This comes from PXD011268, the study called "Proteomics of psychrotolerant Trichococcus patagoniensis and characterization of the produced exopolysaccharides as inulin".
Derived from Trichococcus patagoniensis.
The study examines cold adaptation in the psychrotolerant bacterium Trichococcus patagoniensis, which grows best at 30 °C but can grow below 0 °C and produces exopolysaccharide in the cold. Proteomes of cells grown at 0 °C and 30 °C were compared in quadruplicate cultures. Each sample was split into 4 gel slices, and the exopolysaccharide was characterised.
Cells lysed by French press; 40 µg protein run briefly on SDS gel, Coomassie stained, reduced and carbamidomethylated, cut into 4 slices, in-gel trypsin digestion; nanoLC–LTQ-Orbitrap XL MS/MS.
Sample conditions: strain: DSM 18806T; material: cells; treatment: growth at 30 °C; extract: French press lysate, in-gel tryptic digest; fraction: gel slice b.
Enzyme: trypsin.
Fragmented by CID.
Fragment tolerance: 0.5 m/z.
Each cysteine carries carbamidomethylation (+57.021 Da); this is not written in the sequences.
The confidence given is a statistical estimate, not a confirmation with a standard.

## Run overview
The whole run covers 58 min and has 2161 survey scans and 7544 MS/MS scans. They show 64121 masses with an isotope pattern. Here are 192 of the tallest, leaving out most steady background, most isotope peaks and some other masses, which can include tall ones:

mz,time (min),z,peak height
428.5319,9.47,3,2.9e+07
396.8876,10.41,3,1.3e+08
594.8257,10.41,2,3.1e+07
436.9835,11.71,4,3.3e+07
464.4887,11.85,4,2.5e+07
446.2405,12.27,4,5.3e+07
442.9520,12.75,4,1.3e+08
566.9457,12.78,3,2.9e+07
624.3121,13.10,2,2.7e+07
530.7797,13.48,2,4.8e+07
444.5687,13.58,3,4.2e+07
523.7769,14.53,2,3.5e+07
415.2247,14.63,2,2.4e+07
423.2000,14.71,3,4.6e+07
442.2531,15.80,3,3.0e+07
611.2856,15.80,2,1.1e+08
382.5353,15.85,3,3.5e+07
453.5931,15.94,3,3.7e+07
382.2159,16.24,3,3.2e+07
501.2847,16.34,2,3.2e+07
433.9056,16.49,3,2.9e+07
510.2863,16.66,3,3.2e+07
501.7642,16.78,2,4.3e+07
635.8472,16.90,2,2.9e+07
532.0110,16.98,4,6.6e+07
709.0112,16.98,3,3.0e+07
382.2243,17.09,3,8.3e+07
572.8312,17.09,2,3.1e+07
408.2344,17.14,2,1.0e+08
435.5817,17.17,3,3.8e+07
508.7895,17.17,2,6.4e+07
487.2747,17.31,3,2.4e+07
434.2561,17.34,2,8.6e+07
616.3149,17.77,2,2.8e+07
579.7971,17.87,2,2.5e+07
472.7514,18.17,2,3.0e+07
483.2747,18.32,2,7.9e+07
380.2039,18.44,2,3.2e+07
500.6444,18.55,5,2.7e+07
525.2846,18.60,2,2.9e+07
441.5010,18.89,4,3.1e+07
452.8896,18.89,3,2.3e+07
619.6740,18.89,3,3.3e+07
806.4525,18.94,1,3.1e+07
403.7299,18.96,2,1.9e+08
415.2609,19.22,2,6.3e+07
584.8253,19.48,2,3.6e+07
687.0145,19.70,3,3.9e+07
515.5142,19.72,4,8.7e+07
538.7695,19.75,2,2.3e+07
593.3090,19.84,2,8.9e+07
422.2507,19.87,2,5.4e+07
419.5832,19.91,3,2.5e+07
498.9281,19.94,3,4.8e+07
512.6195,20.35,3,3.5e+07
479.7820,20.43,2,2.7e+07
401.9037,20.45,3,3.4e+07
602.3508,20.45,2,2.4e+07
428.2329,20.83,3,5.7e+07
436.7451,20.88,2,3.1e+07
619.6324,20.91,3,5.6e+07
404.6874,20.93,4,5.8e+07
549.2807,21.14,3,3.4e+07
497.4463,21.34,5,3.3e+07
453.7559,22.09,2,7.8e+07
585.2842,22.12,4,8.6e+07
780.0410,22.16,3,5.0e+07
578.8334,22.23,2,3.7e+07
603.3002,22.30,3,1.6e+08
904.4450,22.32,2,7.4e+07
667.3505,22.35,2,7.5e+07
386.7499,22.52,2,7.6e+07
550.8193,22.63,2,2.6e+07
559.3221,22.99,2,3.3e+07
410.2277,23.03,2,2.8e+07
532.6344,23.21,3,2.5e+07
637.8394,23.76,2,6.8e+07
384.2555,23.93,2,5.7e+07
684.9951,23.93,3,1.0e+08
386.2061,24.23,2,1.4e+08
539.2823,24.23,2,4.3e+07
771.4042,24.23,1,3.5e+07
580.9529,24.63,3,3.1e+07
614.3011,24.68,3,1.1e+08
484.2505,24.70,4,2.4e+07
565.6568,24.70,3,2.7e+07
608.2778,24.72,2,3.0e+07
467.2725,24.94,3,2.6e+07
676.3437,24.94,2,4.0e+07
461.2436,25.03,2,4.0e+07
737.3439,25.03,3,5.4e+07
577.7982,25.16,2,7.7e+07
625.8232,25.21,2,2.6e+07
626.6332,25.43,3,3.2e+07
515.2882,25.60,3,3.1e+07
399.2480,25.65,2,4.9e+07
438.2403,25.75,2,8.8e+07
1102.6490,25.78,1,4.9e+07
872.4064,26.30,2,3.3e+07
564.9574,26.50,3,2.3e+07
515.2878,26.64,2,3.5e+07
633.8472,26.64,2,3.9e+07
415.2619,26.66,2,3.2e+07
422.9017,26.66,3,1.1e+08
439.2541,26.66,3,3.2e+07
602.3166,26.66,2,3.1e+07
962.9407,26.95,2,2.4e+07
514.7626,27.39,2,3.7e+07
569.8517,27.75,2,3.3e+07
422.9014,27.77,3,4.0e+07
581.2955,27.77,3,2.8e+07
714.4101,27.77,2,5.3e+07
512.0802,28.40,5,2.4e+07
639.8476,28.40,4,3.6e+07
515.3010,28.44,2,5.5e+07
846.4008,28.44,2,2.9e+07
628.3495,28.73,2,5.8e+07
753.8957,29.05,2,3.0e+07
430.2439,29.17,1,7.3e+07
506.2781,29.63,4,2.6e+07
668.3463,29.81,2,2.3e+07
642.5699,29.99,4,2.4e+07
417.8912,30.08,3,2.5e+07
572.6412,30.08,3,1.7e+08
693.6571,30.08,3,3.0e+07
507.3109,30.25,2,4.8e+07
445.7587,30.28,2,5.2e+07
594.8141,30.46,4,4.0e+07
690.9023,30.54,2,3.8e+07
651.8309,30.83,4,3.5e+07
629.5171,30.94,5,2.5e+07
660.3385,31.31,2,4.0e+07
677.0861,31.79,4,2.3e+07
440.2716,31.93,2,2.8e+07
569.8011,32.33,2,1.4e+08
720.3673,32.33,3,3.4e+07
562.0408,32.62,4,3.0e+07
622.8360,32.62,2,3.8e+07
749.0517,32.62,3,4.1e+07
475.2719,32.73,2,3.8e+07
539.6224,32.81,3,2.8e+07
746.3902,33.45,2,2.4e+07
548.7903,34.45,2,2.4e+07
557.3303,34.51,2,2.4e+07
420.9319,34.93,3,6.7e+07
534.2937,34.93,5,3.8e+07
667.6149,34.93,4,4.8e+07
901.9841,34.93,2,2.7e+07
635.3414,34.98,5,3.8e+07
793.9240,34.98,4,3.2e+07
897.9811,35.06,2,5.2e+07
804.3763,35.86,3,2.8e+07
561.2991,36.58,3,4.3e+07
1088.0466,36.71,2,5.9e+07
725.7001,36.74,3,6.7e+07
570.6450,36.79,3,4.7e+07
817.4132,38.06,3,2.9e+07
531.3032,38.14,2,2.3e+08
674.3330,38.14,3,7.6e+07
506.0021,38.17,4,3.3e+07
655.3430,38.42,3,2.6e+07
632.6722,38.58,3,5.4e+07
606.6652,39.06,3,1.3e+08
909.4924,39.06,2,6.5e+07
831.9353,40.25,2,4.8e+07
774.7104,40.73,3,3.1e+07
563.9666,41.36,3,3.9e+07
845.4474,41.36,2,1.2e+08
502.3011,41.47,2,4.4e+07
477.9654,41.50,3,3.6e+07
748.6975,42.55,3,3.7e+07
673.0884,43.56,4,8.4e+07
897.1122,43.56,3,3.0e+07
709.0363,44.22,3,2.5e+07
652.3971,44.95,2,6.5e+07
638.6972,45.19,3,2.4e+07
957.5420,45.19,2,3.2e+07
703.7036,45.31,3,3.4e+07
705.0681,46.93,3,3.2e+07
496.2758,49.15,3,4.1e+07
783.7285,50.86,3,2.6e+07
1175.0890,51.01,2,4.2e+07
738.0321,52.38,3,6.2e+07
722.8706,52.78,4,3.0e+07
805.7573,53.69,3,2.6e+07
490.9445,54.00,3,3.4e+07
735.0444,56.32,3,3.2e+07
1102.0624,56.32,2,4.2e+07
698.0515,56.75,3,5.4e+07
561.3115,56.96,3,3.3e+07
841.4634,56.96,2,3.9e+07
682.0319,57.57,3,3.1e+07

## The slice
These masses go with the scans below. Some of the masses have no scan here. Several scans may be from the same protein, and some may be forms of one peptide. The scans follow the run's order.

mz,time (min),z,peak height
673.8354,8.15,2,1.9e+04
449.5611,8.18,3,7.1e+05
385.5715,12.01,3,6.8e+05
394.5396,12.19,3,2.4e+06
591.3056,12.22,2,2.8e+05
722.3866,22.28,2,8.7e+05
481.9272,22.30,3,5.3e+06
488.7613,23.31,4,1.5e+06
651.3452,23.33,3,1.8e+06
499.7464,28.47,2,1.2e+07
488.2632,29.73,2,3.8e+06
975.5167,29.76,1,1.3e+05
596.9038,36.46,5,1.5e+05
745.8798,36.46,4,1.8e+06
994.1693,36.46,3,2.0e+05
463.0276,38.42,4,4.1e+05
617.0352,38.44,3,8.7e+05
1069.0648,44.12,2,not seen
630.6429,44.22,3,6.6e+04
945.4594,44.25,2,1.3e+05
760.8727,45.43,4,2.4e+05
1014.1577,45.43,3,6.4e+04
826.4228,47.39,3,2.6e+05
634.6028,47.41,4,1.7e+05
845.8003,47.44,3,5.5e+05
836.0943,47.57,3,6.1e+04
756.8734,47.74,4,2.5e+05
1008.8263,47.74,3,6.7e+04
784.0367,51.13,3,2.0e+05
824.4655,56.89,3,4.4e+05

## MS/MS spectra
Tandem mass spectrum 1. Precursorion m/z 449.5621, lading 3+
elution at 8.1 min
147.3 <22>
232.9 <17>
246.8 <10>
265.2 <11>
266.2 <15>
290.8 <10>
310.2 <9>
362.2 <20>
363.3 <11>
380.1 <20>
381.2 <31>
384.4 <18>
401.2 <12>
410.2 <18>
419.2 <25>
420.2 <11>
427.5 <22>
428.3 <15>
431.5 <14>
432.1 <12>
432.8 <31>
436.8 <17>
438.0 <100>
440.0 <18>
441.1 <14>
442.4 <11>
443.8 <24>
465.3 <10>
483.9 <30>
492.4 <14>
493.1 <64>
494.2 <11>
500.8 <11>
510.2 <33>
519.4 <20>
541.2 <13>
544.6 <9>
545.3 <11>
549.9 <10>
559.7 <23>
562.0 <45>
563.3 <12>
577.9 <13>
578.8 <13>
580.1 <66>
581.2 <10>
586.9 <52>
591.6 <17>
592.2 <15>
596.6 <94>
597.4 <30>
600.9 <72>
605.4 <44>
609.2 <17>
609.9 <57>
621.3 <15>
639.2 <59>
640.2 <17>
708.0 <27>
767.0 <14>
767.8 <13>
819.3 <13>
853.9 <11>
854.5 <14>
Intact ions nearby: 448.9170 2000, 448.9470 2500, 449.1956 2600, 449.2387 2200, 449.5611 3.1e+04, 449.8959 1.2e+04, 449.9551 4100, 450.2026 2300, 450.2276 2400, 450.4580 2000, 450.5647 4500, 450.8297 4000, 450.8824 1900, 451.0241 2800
Putative peptide: HQNISKEEAYK
Estimated probability: 99%
Source protein: Oligopeptide transport system ATP-binding protein (C8U37_10837, A0A2T5IKZ8)
Identified fragments:
290.8: b5(2+)
380.1: b3
381.2: y3
384.4: y6(2+)
483.9: b8(2+)
493.1: b4
494.2: b4 iso1
510.2: y4
519.4: b9(2+)
541.2: y9(2+)
580.1: b5
581.2: b5 iso1
600.9: b10(2+)
605.4: y10(2+)
639.2: y5
640.2: y5 iso1
819.3: b7-18

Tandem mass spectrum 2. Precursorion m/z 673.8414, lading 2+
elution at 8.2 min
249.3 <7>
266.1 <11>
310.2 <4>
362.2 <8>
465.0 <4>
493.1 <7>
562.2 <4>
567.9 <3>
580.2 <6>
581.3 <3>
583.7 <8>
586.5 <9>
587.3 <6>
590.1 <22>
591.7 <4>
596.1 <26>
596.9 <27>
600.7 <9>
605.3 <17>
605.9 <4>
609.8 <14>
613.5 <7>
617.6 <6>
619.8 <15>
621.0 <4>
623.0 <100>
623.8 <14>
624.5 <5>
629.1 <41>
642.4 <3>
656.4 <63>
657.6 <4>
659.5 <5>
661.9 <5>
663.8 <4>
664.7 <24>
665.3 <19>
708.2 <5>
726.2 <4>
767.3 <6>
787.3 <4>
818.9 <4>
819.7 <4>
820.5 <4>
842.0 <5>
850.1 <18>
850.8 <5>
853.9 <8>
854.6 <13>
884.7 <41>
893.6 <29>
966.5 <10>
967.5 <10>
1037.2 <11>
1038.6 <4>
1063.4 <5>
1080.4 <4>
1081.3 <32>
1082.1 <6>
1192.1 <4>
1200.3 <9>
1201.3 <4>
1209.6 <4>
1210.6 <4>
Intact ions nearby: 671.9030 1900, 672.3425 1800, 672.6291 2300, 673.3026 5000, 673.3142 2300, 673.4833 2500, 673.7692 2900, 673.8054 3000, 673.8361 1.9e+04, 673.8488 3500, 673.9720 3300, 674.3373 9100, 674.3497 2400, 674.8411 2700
The same neutral mass as scan 1, at another charge and at about the same time. Recurring here: that scan's b5, b10(2+) and y10(2+).
Putative peptide: HQNISKEEAYK
Estimated probability: 99%
Source protein: Oligopeptide transport system ATP-binding protein (C8U37_10837, A0A2T5IKZ8)
Identified fragments:
249.3: b2-17
266.1: b2
310.2: y2
362.2: b3-18
562.2: b5-18
580.2: b5
600.7: b10(2+)
605.3: y10(2+)
664.7: parent-18(2+)
767.3: y6
854.6: y7
966.5: b8
967.5: y8
1063.4: y9-18
1081.3: y9
1209.6: y10

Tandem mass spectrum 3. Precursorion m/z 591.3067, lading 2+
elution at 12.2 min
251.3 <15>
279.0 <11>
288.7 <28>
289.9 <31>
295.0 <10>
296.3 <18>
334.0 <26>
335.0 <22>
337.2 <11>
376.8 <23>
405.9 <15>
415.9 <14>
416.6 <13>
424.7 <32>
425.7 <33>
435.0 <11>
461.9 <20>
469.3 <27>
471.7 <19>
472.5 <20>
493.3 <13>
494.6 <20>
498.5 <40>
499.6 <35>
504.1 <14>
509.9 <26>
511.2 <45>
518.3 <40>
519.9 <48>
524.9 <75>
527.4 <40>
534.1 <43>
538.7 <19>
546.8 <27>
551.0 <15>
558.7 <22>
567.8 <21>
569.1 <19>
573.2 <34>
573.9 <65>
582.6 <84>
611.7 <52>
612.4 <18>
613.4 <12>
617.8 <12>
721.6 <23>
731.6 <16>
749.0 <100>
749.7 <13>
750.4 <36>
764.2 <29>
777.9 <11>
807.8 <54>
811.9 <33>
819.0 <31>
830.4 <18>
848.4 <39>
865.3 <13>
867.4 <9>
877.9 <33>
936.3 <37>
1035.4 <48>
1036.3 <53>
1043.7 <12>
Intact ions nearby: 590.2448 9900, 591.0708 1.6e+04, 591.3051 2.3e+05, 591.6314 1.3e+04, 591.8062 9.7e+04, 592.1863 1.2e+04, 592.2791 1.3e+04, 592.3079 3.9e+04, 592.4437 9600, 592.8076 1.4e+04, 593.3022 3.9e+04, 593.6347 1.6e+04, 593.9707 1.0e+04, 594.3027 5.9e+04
Putative peptide: DAFVHTHGAVK
Estimated probability: 99%
Source protein: Fumarate hydratase class II (fumC, A0A2T5I976)
Identified fragments:
334.0: b3
424.7: y8(2+)
498.5: y9(2+)
511.2: y5
518.3: b10(2+)
612.4: y6
848.4: y8
865.3: b8
936.3: b9
1035.4: b10

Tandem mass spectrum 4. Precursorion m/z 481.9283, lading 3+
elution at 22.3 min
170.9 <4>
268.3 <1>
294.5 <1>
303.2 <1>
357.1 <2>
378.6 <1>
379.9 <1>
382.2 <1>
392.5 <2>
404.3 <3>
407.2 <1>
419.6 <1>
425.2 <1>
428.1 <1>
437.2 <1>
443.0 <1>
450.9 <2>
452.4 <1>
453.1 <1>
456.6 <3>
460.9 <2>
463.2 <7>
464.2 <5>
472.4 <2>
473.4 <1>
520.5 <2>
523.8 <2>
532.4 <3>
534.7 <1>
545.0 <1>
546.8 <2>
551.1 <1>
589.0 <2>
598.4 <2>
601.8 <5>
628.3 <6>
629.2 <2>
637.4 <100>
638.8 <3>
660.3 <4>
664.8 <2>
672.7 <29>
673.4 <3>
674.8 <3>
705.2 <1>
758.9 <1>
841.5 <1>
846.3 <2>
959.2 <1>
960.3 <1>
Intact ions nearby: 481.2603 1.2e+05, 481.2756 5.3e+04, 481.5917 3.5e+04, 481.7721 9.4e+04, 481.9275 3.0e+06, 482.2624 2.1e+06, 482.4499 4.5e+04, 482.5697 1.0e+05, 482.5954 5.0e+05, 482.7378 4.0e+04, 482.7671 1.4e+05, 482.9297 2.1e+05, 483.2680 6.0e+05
Putative peptide: VAADKLWGAQTQR
Estimated probability: 99%
Source protein: Fumarate hydratase class II (fumC, A0A2T5I976)
Identified fragments:
404.3: y3
532.4: y4
601.8: y10(2+)
637.4: y11(2+)
660.3: y6
672.7: y12(2+)

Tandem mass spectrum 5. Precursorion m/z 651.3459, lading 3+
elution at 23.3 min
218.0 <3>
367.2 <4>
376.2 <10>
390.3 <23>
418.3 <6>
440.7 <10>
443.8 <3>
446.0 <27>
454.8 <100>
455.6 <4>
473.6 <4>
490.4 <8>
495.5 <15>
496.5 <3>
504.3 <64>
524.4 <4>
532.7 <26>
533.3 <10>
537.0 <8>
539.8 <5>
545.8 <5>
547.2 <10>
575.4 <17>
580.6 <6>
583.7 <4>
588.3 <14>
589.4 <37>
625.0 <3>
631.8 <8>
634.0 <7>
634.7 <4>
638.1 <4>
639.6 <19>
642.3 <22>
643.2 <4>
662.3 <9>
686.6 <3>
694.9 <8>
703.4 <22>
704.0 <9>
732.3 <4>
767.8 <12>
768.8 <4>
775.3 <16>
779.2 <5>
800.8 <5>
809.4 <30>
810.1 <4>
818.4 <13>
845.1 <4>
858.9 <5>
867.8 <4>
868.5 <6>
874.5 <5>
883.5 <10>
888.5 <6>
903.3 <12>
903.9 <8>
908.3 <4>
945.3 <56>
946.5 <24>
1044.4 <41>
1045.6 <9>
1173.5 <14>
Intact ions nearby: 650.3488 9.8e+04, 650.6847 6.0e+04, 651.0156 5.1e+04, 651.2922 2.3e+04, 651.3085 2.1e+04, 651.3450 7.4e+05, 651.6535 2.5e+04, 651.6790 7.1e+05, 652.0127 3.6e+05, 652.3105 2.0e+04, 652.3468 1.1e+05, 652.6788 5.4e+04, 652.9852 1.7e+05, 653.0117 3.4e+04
Putative peptide: RAAAASNHEVGLLDETVAK
Estimated probability: 99%
Source protein: Fumarate hydratase class II (fumC, A0A2T5I976)
Identified fragments:
218.0: y2
390.3: b8(2+)
418.3: y4
454.8: b9(2+)
504.3: b10(2+)
532.7: b11(2+)
547.2: y5
589.4: b12(2+)
642.3: b7
643.2: b7 iso1
662.3: y6
703.4: b14(2+)
767.8: b15(2+)
775.3: y7
779.2: b8
809.4: b16-18(2+)
818.4: b16(2+) or y16-18(2+)
858.9: b17-18(2+)
867.8: b17(2+)
888.5: y8
903.3: b18(2+)
908.3: b9
945.3: y9
946.5: y9 iso1
1044.4: y10
1045.6: y10 iso1
1173.5: y11

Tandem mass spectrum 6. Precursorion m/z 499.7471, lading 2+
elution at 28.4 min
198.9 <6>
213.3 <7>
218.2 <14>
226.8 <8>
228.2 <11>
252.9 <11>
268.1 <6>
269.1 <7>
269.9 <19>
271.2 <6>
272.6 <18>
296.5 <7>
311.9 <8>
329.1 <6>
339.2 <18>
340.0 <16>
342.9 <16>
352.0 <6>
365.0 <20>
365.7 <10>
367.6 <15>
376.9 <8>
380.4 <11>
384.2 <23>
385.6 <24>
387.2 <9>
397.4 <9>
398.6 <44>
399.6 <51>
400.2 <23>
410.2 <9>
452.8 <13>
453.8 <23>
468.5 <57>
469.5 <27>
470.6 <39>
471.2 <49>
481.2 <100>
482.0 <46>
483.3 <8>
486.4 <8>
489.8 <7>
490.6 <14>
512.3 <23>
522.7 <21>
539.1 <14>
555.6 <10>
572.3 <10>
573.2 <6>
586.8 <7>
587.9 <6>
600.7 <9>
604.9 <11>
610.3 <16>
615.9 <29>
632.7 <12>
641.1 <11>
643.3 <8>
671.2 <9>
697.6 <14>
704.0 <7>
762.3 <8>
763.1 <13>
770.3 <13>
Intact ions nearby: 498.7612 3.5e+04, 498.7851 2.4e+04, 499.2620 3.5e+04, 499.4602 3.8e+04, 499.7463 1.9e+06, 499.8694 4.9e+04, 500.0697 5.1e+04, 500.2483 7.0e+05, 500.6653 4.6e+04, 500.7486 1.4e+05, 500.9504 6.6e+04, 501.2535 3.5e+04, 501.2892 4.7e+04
Putative peptide: unassigned

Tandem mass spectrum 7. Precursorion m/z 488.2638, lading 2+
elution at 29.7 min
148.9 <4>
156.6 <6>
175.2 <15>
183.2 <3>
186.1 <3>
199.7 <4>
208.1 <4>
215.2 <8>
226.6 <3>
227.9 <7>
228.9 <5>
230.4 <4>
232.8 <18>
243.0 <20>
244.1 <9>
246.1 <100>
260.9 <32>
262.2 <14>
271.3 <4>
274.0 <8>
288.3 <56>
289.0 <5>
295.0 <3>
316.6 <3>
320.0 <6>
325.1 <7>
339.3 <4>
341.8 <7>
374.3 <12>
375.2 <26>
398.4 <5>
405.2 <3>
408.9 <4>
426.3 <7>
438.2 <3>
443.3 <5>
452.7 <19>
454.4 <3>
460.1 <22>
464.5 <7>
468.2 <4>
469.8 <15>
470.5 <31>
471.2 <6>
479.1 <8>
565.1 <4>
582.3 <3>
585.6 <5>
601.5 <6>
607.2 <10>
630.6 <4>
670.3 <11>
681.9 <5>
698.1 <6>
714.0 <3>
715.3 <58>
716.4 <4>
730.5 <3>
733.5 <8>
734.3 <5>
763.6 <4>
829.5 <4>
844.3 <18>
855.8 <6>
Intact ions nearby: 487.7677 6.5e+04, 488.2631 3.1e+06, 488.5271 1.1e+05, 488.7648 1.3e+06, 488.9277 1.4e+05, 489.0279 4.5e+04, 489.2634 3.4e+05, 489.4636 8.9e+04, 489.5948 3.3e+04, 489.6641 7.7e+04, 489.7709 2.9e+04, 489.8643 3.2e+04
Putative peptide: MENILEVK
Estimated probability: 95%
Source protein: Oligopeptide transport system ATP-binding protein (C8U37_10837, A0A2T5IKZ8)
Identified fragments:
232.8: a2
243.0: b2-18
246.1: y2
260.9: b2
375.2: y3 or b3
460.1: a4
479.1: parent-18(2+)
715.3: y6
716.4: y6 iso1
844.3: y7

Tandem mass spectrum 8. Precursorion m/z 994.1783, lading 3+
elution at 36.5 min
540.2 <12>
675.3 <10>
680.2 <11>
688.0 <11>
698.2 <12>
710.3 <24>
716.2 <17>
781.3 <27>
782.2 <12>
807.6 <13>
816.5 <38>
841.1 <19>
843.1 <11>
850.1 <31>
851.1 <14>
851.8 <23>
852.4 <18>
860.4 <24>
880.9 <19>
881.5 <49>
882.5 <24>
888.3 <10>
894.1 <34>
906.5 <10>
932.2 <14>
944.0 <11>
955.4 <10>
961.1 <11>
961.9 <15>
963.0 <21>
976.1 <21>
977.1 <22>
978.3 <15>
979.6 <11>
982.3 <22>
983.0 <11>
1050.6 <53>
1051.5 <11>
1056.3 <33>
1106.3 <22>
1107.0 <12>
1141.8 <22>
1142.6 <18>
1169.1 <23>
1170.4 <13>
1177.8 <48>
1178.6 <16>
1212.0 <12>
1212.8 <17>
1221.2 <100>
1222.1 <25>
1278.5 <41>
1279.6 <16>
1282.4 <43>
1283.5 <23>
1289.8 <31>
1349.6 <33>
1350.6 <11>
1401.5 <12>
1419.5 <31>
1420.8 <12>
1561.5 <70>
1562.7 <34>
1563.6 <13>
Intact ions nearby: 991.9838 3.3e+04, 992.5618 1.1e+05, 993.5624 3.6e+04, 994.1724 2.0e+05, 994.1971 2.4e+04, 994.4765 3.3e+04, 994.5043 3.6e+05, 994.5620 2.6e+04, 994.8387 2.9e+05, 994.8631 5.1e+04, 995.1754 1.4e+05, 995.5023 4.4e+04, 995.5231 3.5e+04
Putative peptide: VSDTHSAATWLLHPDAPSVNPPEGIVNR
Estimated probability: 99%
Source protein: Oligopeptide transport system ATP-binding protein (C8U37_10837, A0A2T5IKZ8)
Identified fragments:
540.2: b5 or y5-18
675.3: y13(2+)
680.2: b7-18
698.2: b7
710.3: b13(2+)
781.3: y15(2+)
816.5: b15(2+)
850.1: y16(2+)
851.8: b16(2+)
881.5: y8
882.5: y8 iso1
894.1: y25(3+)
906.5: y17(2+)
932.2: y26(3+)
944.0: b18(2+)
961.1: y27(3+)
963.0: y18(2+)
1050.6: b20(2+)
1056.3: b10
1106.3: y20(2+)
1141.8: y21(2+)
1177.8: y22(2+)
1212.0: b23(2+) or y23-18(2+)
1221.2: y23(2+)
1278.5: y12
1279.6: y12 iso1
1282.4: b12
1283.5: b12 iso1
1289.8: y24(2+)
1349.6: y13
1350.6: y13 iso1
1401.5: b13-18
1419.5: b13
1561.5: y15
1562.7: y15 iso1

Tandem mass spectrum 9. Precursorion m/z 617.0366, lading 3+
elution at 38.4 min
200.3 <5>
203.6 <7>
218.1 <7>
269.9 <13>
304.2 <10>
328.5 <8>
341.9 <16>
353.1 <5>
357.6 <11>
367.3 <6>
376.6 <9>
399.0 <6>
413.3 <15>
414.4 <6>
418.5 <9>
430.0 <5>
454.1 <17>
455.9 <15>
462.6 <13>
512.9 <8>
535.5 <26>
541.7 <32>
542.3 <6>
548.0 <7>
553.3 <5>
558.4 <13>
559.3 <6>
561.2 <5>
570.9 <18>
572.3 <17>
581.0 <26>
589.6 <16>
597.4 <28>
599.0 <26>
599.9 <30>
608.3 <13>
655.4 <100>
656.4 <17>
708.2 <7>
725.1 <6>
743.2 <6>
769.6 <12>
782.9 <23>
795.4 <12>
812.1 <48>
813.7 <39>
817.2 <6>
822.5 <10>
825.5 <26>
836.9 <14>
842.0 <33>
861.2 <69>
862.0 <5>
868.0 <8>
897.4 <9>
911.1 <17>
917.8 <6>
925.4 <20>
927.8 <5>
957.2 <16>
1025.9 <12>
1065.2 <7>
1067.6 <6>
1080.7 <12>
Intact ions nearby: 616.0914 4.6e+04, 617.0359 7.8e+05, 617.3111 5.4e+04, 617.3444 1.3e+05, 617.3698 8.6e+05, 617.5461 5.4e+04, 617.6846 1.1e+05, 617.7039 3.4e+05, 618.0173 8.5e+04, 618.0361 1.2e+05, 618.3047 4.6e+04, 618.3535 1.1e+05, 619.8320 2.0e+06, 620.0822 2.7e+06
Putative peptide: KAEELLQLVGIPSPAKR
Estimated probability: 99%
Source protein: Oligopeptide transport system ATP-binding protein (C8U37_10837, A0A2T5IKZ8)
Identified fragments:
413.3: y8(2+)
462.6: y9(2+)
512.9: b9(2+)
541.7: b10(2+)
558.4: y5
559.3: y5 iso1
655.4: y6
656.4: y6 iso1
812.1: b7
825.5: y15(2+) or y8
861.2: y16(2+)
925.4: b8

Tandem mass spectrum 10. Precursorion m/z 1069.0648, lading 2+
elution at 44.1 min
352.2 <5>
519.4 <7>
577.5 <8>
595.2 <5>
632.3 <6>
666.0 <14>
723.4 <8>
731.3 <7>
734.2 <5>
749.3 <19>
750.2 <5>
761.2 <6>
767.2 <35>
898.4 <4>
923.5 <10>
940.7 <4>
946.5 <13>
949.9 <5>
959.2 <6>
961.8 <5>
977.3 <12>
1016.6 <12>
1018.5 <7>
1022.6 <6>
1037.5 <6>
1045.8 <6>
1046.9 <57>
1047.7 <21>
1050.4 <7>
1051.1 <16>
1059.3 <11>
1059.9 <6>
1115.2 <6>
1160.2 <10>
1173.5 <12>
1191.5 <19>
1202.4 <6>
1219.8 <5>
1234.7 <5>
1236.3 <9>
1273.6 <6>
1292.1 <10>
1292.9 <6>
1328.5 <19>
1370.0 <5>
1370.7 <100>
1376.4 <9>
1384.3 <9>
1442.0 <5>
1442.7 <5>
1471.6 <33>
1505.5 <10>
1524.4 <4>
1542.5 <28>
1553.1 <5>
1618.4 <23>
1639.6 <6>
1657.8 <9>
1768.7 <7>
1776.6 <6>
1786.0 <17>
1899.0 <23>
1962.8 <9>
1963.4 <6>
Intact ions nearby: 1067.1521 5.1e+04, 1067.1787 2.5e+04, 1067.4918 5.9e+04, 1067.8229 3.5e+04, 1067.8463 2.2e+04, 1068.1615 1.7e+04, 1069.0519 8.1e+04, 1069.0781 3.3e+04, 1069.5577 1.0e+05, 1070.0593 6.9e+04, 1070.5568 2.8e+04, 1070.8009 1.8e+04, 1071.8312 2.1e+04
Putative peptide: THLQDATPLTLGQEISAWR
Estimated probability: 99%
Source protein: Fumarate hydratase class II (fumC, A0A2T5I976)
Identified fragments:
352.2: b3
595.2: b5
632.3: y5
666.0: b6
749.3: b7-18
761.2: y6
767.2: b7
946.5: y8
949.9: y17(2+)
959.2: b9-18
977.3: b9
1018.5: y18(2+)
1050.4: a10
1059.3: y9
1059.9: parent-18(2+)
1160.2: y10
1173.5: b11-18
1191.5: b11
1273.6: y11
1370.7: y12
1376.4: b13
1471.6: y13
1505.5: b14
1542.5: y14
1618.4: b15
1639.6: y15-18
1657.8: y15
1768.7: y16-17
1776.6: b17
1786.0: y16
1899.0: y17
1962.8: b18

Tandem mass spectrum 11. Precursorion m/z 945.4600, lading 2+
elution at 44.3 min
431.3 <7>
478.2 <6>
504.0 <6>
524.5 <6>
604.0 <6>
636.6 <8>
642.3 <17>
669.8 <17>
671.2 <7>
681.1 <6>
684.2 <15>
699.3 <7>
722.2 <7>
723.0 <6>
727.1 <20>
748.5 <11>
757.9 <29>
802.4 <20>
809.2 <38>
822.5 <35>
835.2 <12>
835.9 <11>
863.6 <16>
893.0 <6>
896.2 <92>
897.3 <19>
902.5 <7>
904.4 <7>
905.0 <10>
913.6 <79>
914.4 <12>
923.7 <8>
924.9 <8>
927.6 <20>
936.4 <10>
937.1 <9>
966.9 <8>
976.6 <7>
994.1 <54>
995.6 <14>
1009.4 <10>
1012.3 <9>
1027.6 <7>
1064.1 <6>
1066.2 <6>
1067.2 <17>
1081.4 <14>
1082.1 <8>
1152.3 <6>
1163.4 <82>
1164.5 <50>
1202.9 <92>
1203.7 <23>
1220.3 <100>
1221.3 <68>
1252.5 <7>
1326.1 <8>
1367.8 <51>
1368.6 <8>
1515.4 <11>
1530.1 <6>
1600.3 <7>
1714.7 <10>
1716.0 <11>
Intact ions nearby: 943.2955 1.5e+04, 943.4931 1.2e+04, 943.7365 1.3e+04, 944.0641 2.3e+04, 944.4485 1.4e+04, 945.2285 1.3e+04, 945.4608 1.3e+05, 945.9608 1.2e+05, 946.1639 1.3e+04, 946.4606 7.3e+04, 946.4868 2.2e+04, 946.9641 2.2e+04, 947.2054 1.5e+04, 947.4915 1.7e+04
Putative peptide: FVEFFGPGLSSM[+15.9949]TLADR
Estimated probability: 99%
Source protein: Aconitate hydratase (C8U37_101223, A0A2T5IRD3)
Identified fragments:
642.3: a5
684.2: y13(2+)
699.3: a6
722.2: y6
727.1: b6
757.9: y14(2+)
809.2: y7
822.5: y15(2+)
896.2: y8
897.3: y8 iso1
936.4: parent-18(2+)
937.1: parent-17(2+)
994.1: b9
1009.4: y9
1066.2: y10
1081.4: b10
1163.4: y11
1164.5: y11 iso1
1220.3: y12
1221.3: y12 iso1
1367.8: y13
1368.6: y13 iso1

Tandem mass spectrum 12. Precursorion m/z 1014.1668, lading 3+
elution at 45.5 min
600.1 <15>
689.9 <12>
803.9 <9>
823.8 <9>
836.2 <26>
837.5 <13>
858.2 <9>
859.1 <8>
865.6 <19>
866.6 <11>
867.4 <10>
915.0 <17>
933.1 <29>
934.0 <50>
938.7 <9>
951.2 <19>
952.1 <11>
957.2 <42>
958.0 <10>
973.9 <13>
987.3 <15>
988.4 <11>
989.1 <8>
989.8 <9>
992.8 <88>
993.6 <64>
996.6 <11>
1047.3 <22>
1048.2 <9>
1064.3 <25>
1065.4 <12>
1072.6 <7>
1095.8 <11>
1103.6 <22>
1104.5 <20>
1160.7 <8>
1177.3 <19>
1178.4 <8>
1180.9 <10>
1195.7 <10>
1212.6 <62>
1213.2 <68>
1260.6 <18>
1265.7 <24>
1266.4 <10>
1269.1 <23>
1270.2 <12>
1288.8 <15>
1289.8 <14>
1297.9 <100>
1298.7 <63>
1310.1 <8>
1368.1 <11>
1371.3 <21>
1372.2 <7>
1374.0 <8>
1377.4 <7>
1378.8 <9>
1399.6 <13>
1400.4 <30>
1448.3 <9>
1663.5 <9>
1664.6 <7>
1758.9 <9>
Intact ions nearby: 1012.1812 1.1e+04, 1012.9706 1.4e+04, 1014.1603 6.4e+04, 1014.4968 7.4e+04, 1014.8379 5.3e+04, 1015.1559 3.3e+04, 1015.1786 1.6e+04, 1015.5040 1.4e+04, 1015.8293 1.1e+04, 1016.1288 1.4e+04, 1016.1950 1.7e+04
Putative peptide: GNAGFGLSEDETEKEVSLILDGEEVKM[+15.9949]K
Estimated probability: 99%
Source protein: Aconitate hydratase (C8U37_101223, A0A2T5IRD3)
Identified fragments:
600.1: b7-17
803.9: y14(2+)
836.2: y7
865.6: y23(3+)
951.2: y8
952.1: y8 iso1
957.2: y26(3+)
989.1: b19(2+)
1047.3: y9-17 or y18(2+)
1064.3: y9
1065.4: y9 iso1
1177.3: y10
1212.6: y21(2+)
1260.6: b24(2+)
1269.1: y22(2+)
1297.9: y23(2+)
1310.1: b25(2+)
1371.3: y24(2+)
1374.0: b26(2+)
1377.4: y12
1399.6: y25(2+)
1663.5: b16
1664.6: b16 iso1

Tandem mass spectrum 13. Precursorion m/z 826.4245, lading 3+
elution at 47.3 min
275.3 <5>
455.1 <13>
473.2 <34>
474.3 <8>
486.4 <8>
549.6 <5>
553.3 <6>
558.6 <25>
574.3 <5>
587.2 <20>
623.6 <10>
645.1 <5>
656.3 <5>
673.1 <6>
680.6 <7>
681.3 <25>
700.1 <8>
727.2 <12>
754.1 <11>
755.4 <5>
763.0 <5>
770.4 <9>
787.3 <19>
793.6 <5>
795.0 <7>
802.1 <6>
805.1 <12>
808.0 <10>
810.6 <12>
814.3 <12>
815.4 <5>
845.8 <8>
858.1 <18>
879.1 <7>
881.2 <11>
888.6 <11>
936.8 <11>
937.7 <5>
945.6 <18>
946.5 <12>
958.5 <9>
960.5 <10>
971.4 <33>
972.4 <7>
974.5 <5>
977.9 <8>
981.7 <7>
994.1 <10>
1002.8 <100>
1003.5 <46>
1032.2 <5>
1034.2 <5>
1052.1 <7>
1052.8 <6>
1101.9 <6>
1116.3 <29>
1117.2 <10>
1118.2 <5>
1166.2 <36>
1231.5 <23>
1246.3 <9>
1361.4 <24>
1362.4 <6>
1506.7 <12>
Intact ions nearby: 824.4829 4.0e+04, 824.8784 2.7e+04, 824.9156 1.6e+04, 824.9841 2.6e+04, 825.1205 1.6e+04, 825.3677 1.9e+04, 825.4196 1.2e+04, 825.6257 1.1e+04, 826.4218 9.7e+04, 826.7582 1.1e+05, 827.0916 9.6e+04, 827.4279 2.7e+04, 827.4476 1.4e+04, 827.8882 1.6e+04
Putative peptide: IRGSEIAMIFQDPMTSLNPTQK
Estimated probability: 99%
Source protein: Oligopeptide transport system ATP-binding protein (C8U37_10837, A0A2T5IKZ8)
Identified fragments:
455.1: y4-18
473.2: y4
474.3: y4 iso1
486.4: b9(2+)
558.6: y10(2+)
587.2: y5
623.6: b11(2+)
656.3: b6
681.3: b12(2+)
727.2: b7
754.1: y13(2+)
770.4: y7-17
787.3: y7
810.6: y14(2+)
845.8: b15(2+)
858.1: b8
945.6: b17(2+)
971.4: b9
972.4: b9 iso1
994.1: b18-18(2+)
1002.8: b18(2+)
1101.9: b20(2+)
1116.3: y10
1117.2: y10 iso1
1166.2: b21(2+)
1231.5: y11
1361.4: b12
1362.4: b12 iso1
1506.7: y13

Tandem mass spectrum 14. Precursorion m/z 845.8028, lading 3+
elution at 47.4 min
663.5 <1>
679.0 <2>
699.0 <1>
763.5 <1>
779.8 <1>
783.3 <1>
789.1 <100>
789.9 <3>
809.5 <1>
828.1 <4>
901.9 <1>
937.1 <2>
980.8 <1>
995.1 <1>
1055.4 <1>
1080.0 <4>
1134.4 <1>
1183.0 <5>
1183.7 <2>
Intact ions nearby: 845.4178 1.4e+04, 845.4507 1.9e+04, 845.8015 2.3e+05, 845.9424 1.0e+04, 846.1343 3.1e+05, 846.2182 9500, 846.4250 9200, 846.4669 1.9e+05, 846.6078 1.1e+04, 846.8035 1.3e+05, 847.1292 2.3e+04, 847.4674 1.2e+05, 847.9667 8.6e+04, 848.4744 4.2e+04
Putative peptide: AVPPATGIVHQVNIEYLASVVTEK
Estimated probability: 90%
Source protein: Aconitate hydratase (C8U37_101223, A0A2T5IRD3)
Identified fragments:
789.1: y22(3+)
1080.0: b21(2+)
1183.0: y22(2+)

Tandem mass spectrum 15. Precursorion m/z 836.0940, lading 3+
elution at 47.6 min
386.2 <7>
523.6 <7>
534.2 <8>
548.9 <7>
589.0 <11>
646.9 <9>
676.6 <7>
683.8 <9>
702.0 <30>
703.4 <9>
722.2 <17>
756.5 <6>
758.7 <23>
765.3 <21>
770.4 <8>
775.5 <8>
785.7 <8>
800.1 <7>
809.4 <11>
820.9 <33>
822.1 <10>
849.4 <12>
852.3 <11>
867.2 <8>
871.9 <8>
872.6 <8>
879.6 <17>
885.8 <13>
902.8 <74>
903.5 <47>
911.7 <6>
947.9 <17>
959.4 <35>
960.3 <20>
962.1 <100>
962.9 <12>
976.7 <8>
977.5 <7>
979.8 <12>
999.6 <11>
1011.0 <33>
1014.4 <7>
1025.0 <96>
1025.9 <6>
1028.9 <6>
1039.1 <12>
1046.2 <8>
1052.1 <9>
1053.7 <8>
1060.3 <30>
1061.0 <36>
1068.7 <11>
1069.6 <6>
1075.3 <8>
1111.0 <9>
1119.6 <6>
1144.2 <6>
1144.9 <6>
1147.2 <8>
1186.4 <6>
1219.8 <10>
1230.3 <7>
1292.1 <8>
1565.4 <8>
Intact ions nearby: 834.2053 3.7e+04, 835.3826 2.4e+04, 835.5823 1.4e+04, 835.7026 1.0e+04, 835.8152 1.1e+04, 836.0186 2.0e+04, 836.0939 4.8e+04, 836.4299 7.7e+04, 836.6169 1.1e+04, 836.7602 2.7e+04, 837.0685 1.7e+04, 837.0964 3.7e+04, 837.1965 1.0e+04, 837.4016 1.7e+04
Putative peptide: GSEIAMIFQDPMTSLNPTQKIGK
Estimated probability: 90%
Source protein: Oligopeptide transport system ATP-binding protein (C8U37_10837, A0A2T5IKZ8)
Identified fragments:
386.2: y7(2+)
589.0: b6
683.8: y18(3+)
756.5: y14-18(2+)
765.3: y14(2+)
849.4: b8
902.8: y16(2+)
959.4: y17(2+)
1025.0: y18(2+)
1061.0: y19(2+)
1068.7: y10-17
1069.6: y10-17 iso1
1075.3: b10-17
1186.4: y11

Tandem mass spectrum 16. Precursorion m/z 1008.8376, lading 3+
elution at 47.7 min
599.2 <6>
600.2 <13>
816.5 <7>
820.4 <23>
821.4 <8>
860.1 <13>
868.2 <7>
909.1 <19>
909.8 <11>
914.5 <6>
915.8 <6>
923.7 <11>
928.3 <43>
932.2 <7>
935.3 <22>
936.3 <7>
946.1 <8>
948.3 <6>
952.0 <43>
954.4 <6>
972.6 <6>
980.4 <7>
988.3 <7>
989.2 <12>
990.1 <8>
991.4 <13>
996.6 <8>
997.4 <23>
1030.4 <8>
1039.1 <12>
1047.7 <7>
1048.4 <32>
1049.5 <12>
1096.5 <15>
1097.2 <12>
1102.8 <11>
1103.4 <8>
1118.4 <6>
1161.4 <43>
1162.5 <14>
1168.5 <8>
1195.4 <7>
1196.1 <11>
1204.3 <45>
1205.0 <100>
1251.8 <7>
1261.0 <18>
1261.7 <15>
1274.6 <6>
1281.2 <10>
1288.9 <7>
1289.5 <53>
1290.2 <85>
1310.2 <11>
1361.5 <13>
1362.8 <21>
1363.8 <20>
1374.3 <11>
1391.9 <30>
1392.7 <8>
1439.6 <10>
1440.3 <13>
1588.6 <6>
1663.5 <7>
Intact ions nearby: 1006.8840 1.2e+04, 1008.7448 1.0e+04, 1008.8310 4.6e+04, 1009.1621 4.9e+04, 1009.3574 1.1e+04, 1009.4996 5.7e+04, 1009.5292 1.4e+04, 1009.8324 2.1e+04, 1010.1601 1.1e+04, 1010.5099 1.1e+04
Against scan 12, the neutral mass is about 15.99 Da lighter. Shared peaks include scan 12's b16, b19(2+), b25(2+) and b26(2+). Moved by the same mass, divided by the ion's charge: scan 12's y7 to 820.4, y8 to 935.3, y9 to 1048.4, y12 to 1361.5, y21(2+) to 1205.0.
Putative peptide: GNAGFGLSEDETEKEVSLILDGEEVKMK
Estimated probability: 99%
Source protein: Aconitate hydratase (C8U37_101223, A0A2T5IRD3)
Identified fragments:
599.2: b7-18
600.2: b7-17
820.4: y7
821.4: y7 iso1
909.1: y24(3+)
928.3: y25(3+)
932.2: b18(2+)
935.3: y8
936.3: y8 iso1
948.3: b10
952.0: y26(3+)
989.2: b19(2+)
1039.1: y18(2+)
1048.4: y9
1049.5: y9 iso1
1096.5: y19(2+)
1102.8: b21(2+)
1161.4: y10 or y20(2+)
1196.1: b23(2+)
1205.0: y21(2+)
1261.0: y22(2+) or b24(2+)
1274.6: y11
1289.5: y23(2+)
1310.2: b25(2+)
1361.5: y12
1374.3: b26(2+)
1391.9: y25(2+)
1439.6: b27(2+)
1663.5: b16

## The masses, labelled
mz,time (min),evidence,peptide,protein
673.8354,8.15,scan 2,HQNISKEEAYK,Oligopeptide transport system ATP-binding protein (A0A2T5IKZ8)
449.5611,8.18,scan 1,HQNISKEEAYK,Oligopeptide transport system ATP-binding protein (A0A2T5IKZ8)
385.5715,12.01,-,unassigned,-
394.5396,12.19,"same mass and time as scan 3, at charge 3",DAFVHTHGAVK,fumC
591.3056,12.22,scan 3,DAFVHTHGAVK,fumC
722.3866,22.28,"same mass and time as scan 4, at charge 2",VAADKLWGAQTQR,fumC
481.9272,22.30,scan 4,VAADKLWGAQTQR,fumC
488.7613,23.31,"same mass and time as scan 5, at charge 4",RAAAASNHEVGLLDETVAK,fumC
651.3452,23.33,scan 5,RAAAASNHEVGLLDETVAK,fumC
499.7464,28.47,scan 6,unassigned,-
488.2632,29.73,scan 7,MENILEVK,Oligopeptide transport system ATP-binding protein (A0A2T5IKZ8)
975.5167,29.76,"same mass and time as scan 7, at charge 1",MENILEVK,Oligopeptide transport system ATP-binding protein (A0A2T5IKZ8)
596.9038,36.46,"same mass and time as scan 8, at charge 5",VSDTHSAATWLLHPDAPSVNPPEGIVNR,Oligopeptide transport system ATP-binding protein (A0A2T5IKZ8)
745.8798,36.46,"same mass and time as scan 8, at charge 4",VSDTHSAATWLLHPDAPSVNPPEGIVNR,Oligopeptide transport system ATP-binding protein (A0A2T5IKZ8)
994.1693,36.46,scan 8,VSDTHSAATWLLHPDAPSVNPPEGIVNR,Oligopeptide transport system ATP-binding protein (A0A2T5IKZ8)
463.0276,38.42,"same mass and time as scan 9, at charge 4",KAEELLQLVGIPSPAKR,Oligopeptide transport system ATP-binding protein (A0A2T5IKZ8)
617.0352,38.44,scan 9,KAEELLQLVGIPSPAKR,Oligopeptide transport system ATP-binding protein (A0A2T5IKZ8)
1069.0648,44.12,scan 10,THLQDATPLTLGQEISAWR,fumC
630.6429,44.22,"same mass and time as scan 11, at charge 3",FVEFFGPGLSSM[+15.9949]TLADR,Aconitate hydratase (A0A2T5IRD3)
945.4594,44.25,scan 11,FVEFFGPGLSSM[+15.9949]TLADR,Aconitate hydratase (A0A2T5IRD3)
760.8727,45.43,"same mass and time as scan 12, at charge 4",GNAGFGLSEDETEKEVSLILDGEEVKM[+15.9949]K,Aconitate hydratase (A0A2T5IRD3)
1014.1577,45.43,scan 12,GNAGFGLSEDETEKEVSLILDGEEVKM[+15.9949]K,Aconitate hydratase (A0A2T5IRD3)
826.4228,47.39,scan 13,IRGSEIAMIFQDPMTSLNPTQK,Oligopeptide transport system ATP-binding protein (A0A2T5IKZ8)
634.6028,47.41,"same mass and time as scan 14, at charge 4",AVPPATGIVHQVNIEYLASVVTEK,Aconitate hydratase (A0A2T5IRD3)
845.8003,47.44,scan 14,AVPPATGIVHQVNIEYLASVVTEK,Aconitate hydratase (A0A2T5IRD3)
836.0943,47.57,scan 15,GSEIAMIFQDPMTSLNPTQKIGK,Oligopeptide transport system ATP-binding protein (A0A2T5IKZ8)
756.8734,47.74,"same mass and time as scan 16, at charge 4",GNAGFGLSEDETEKEVSLILDGEEVKMK,Aconitate hydratase (A0A2T5IRD3)
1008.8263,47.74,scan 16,GNAGFGLSEDETEKEVSLILDGEEVKMK,Aconitate hydratase (A0A2T5IRD3)
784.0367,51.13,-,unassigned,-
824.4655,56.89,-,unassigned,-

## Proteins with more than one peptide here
- Scans 1, 2, 7, 8, 9, 13 and 15: 6 peptides of Oligopeptide transport system ATP-binding protein (C8U37_10837, A0A2T5IKZ8). These scans cover residues 1-8, 87-111, 120-147 and 307-334 of its 381 residues.
- Scans 3, 4, 5 and 10: 4 peptides of Fumarate hydratase class II (fumC, A0A2T5I976). These scans cover residues 15-27, 52-70, 180-198 and 265-275 of its 453 residues.
- Scans 11, 12, 14 and 16: 3 peptides of Aconitate hydratase (C8U37_101223, A0A2T5IRD3). These scans cover residues 172-195, 285-301 and 404-431 of its 903 residues.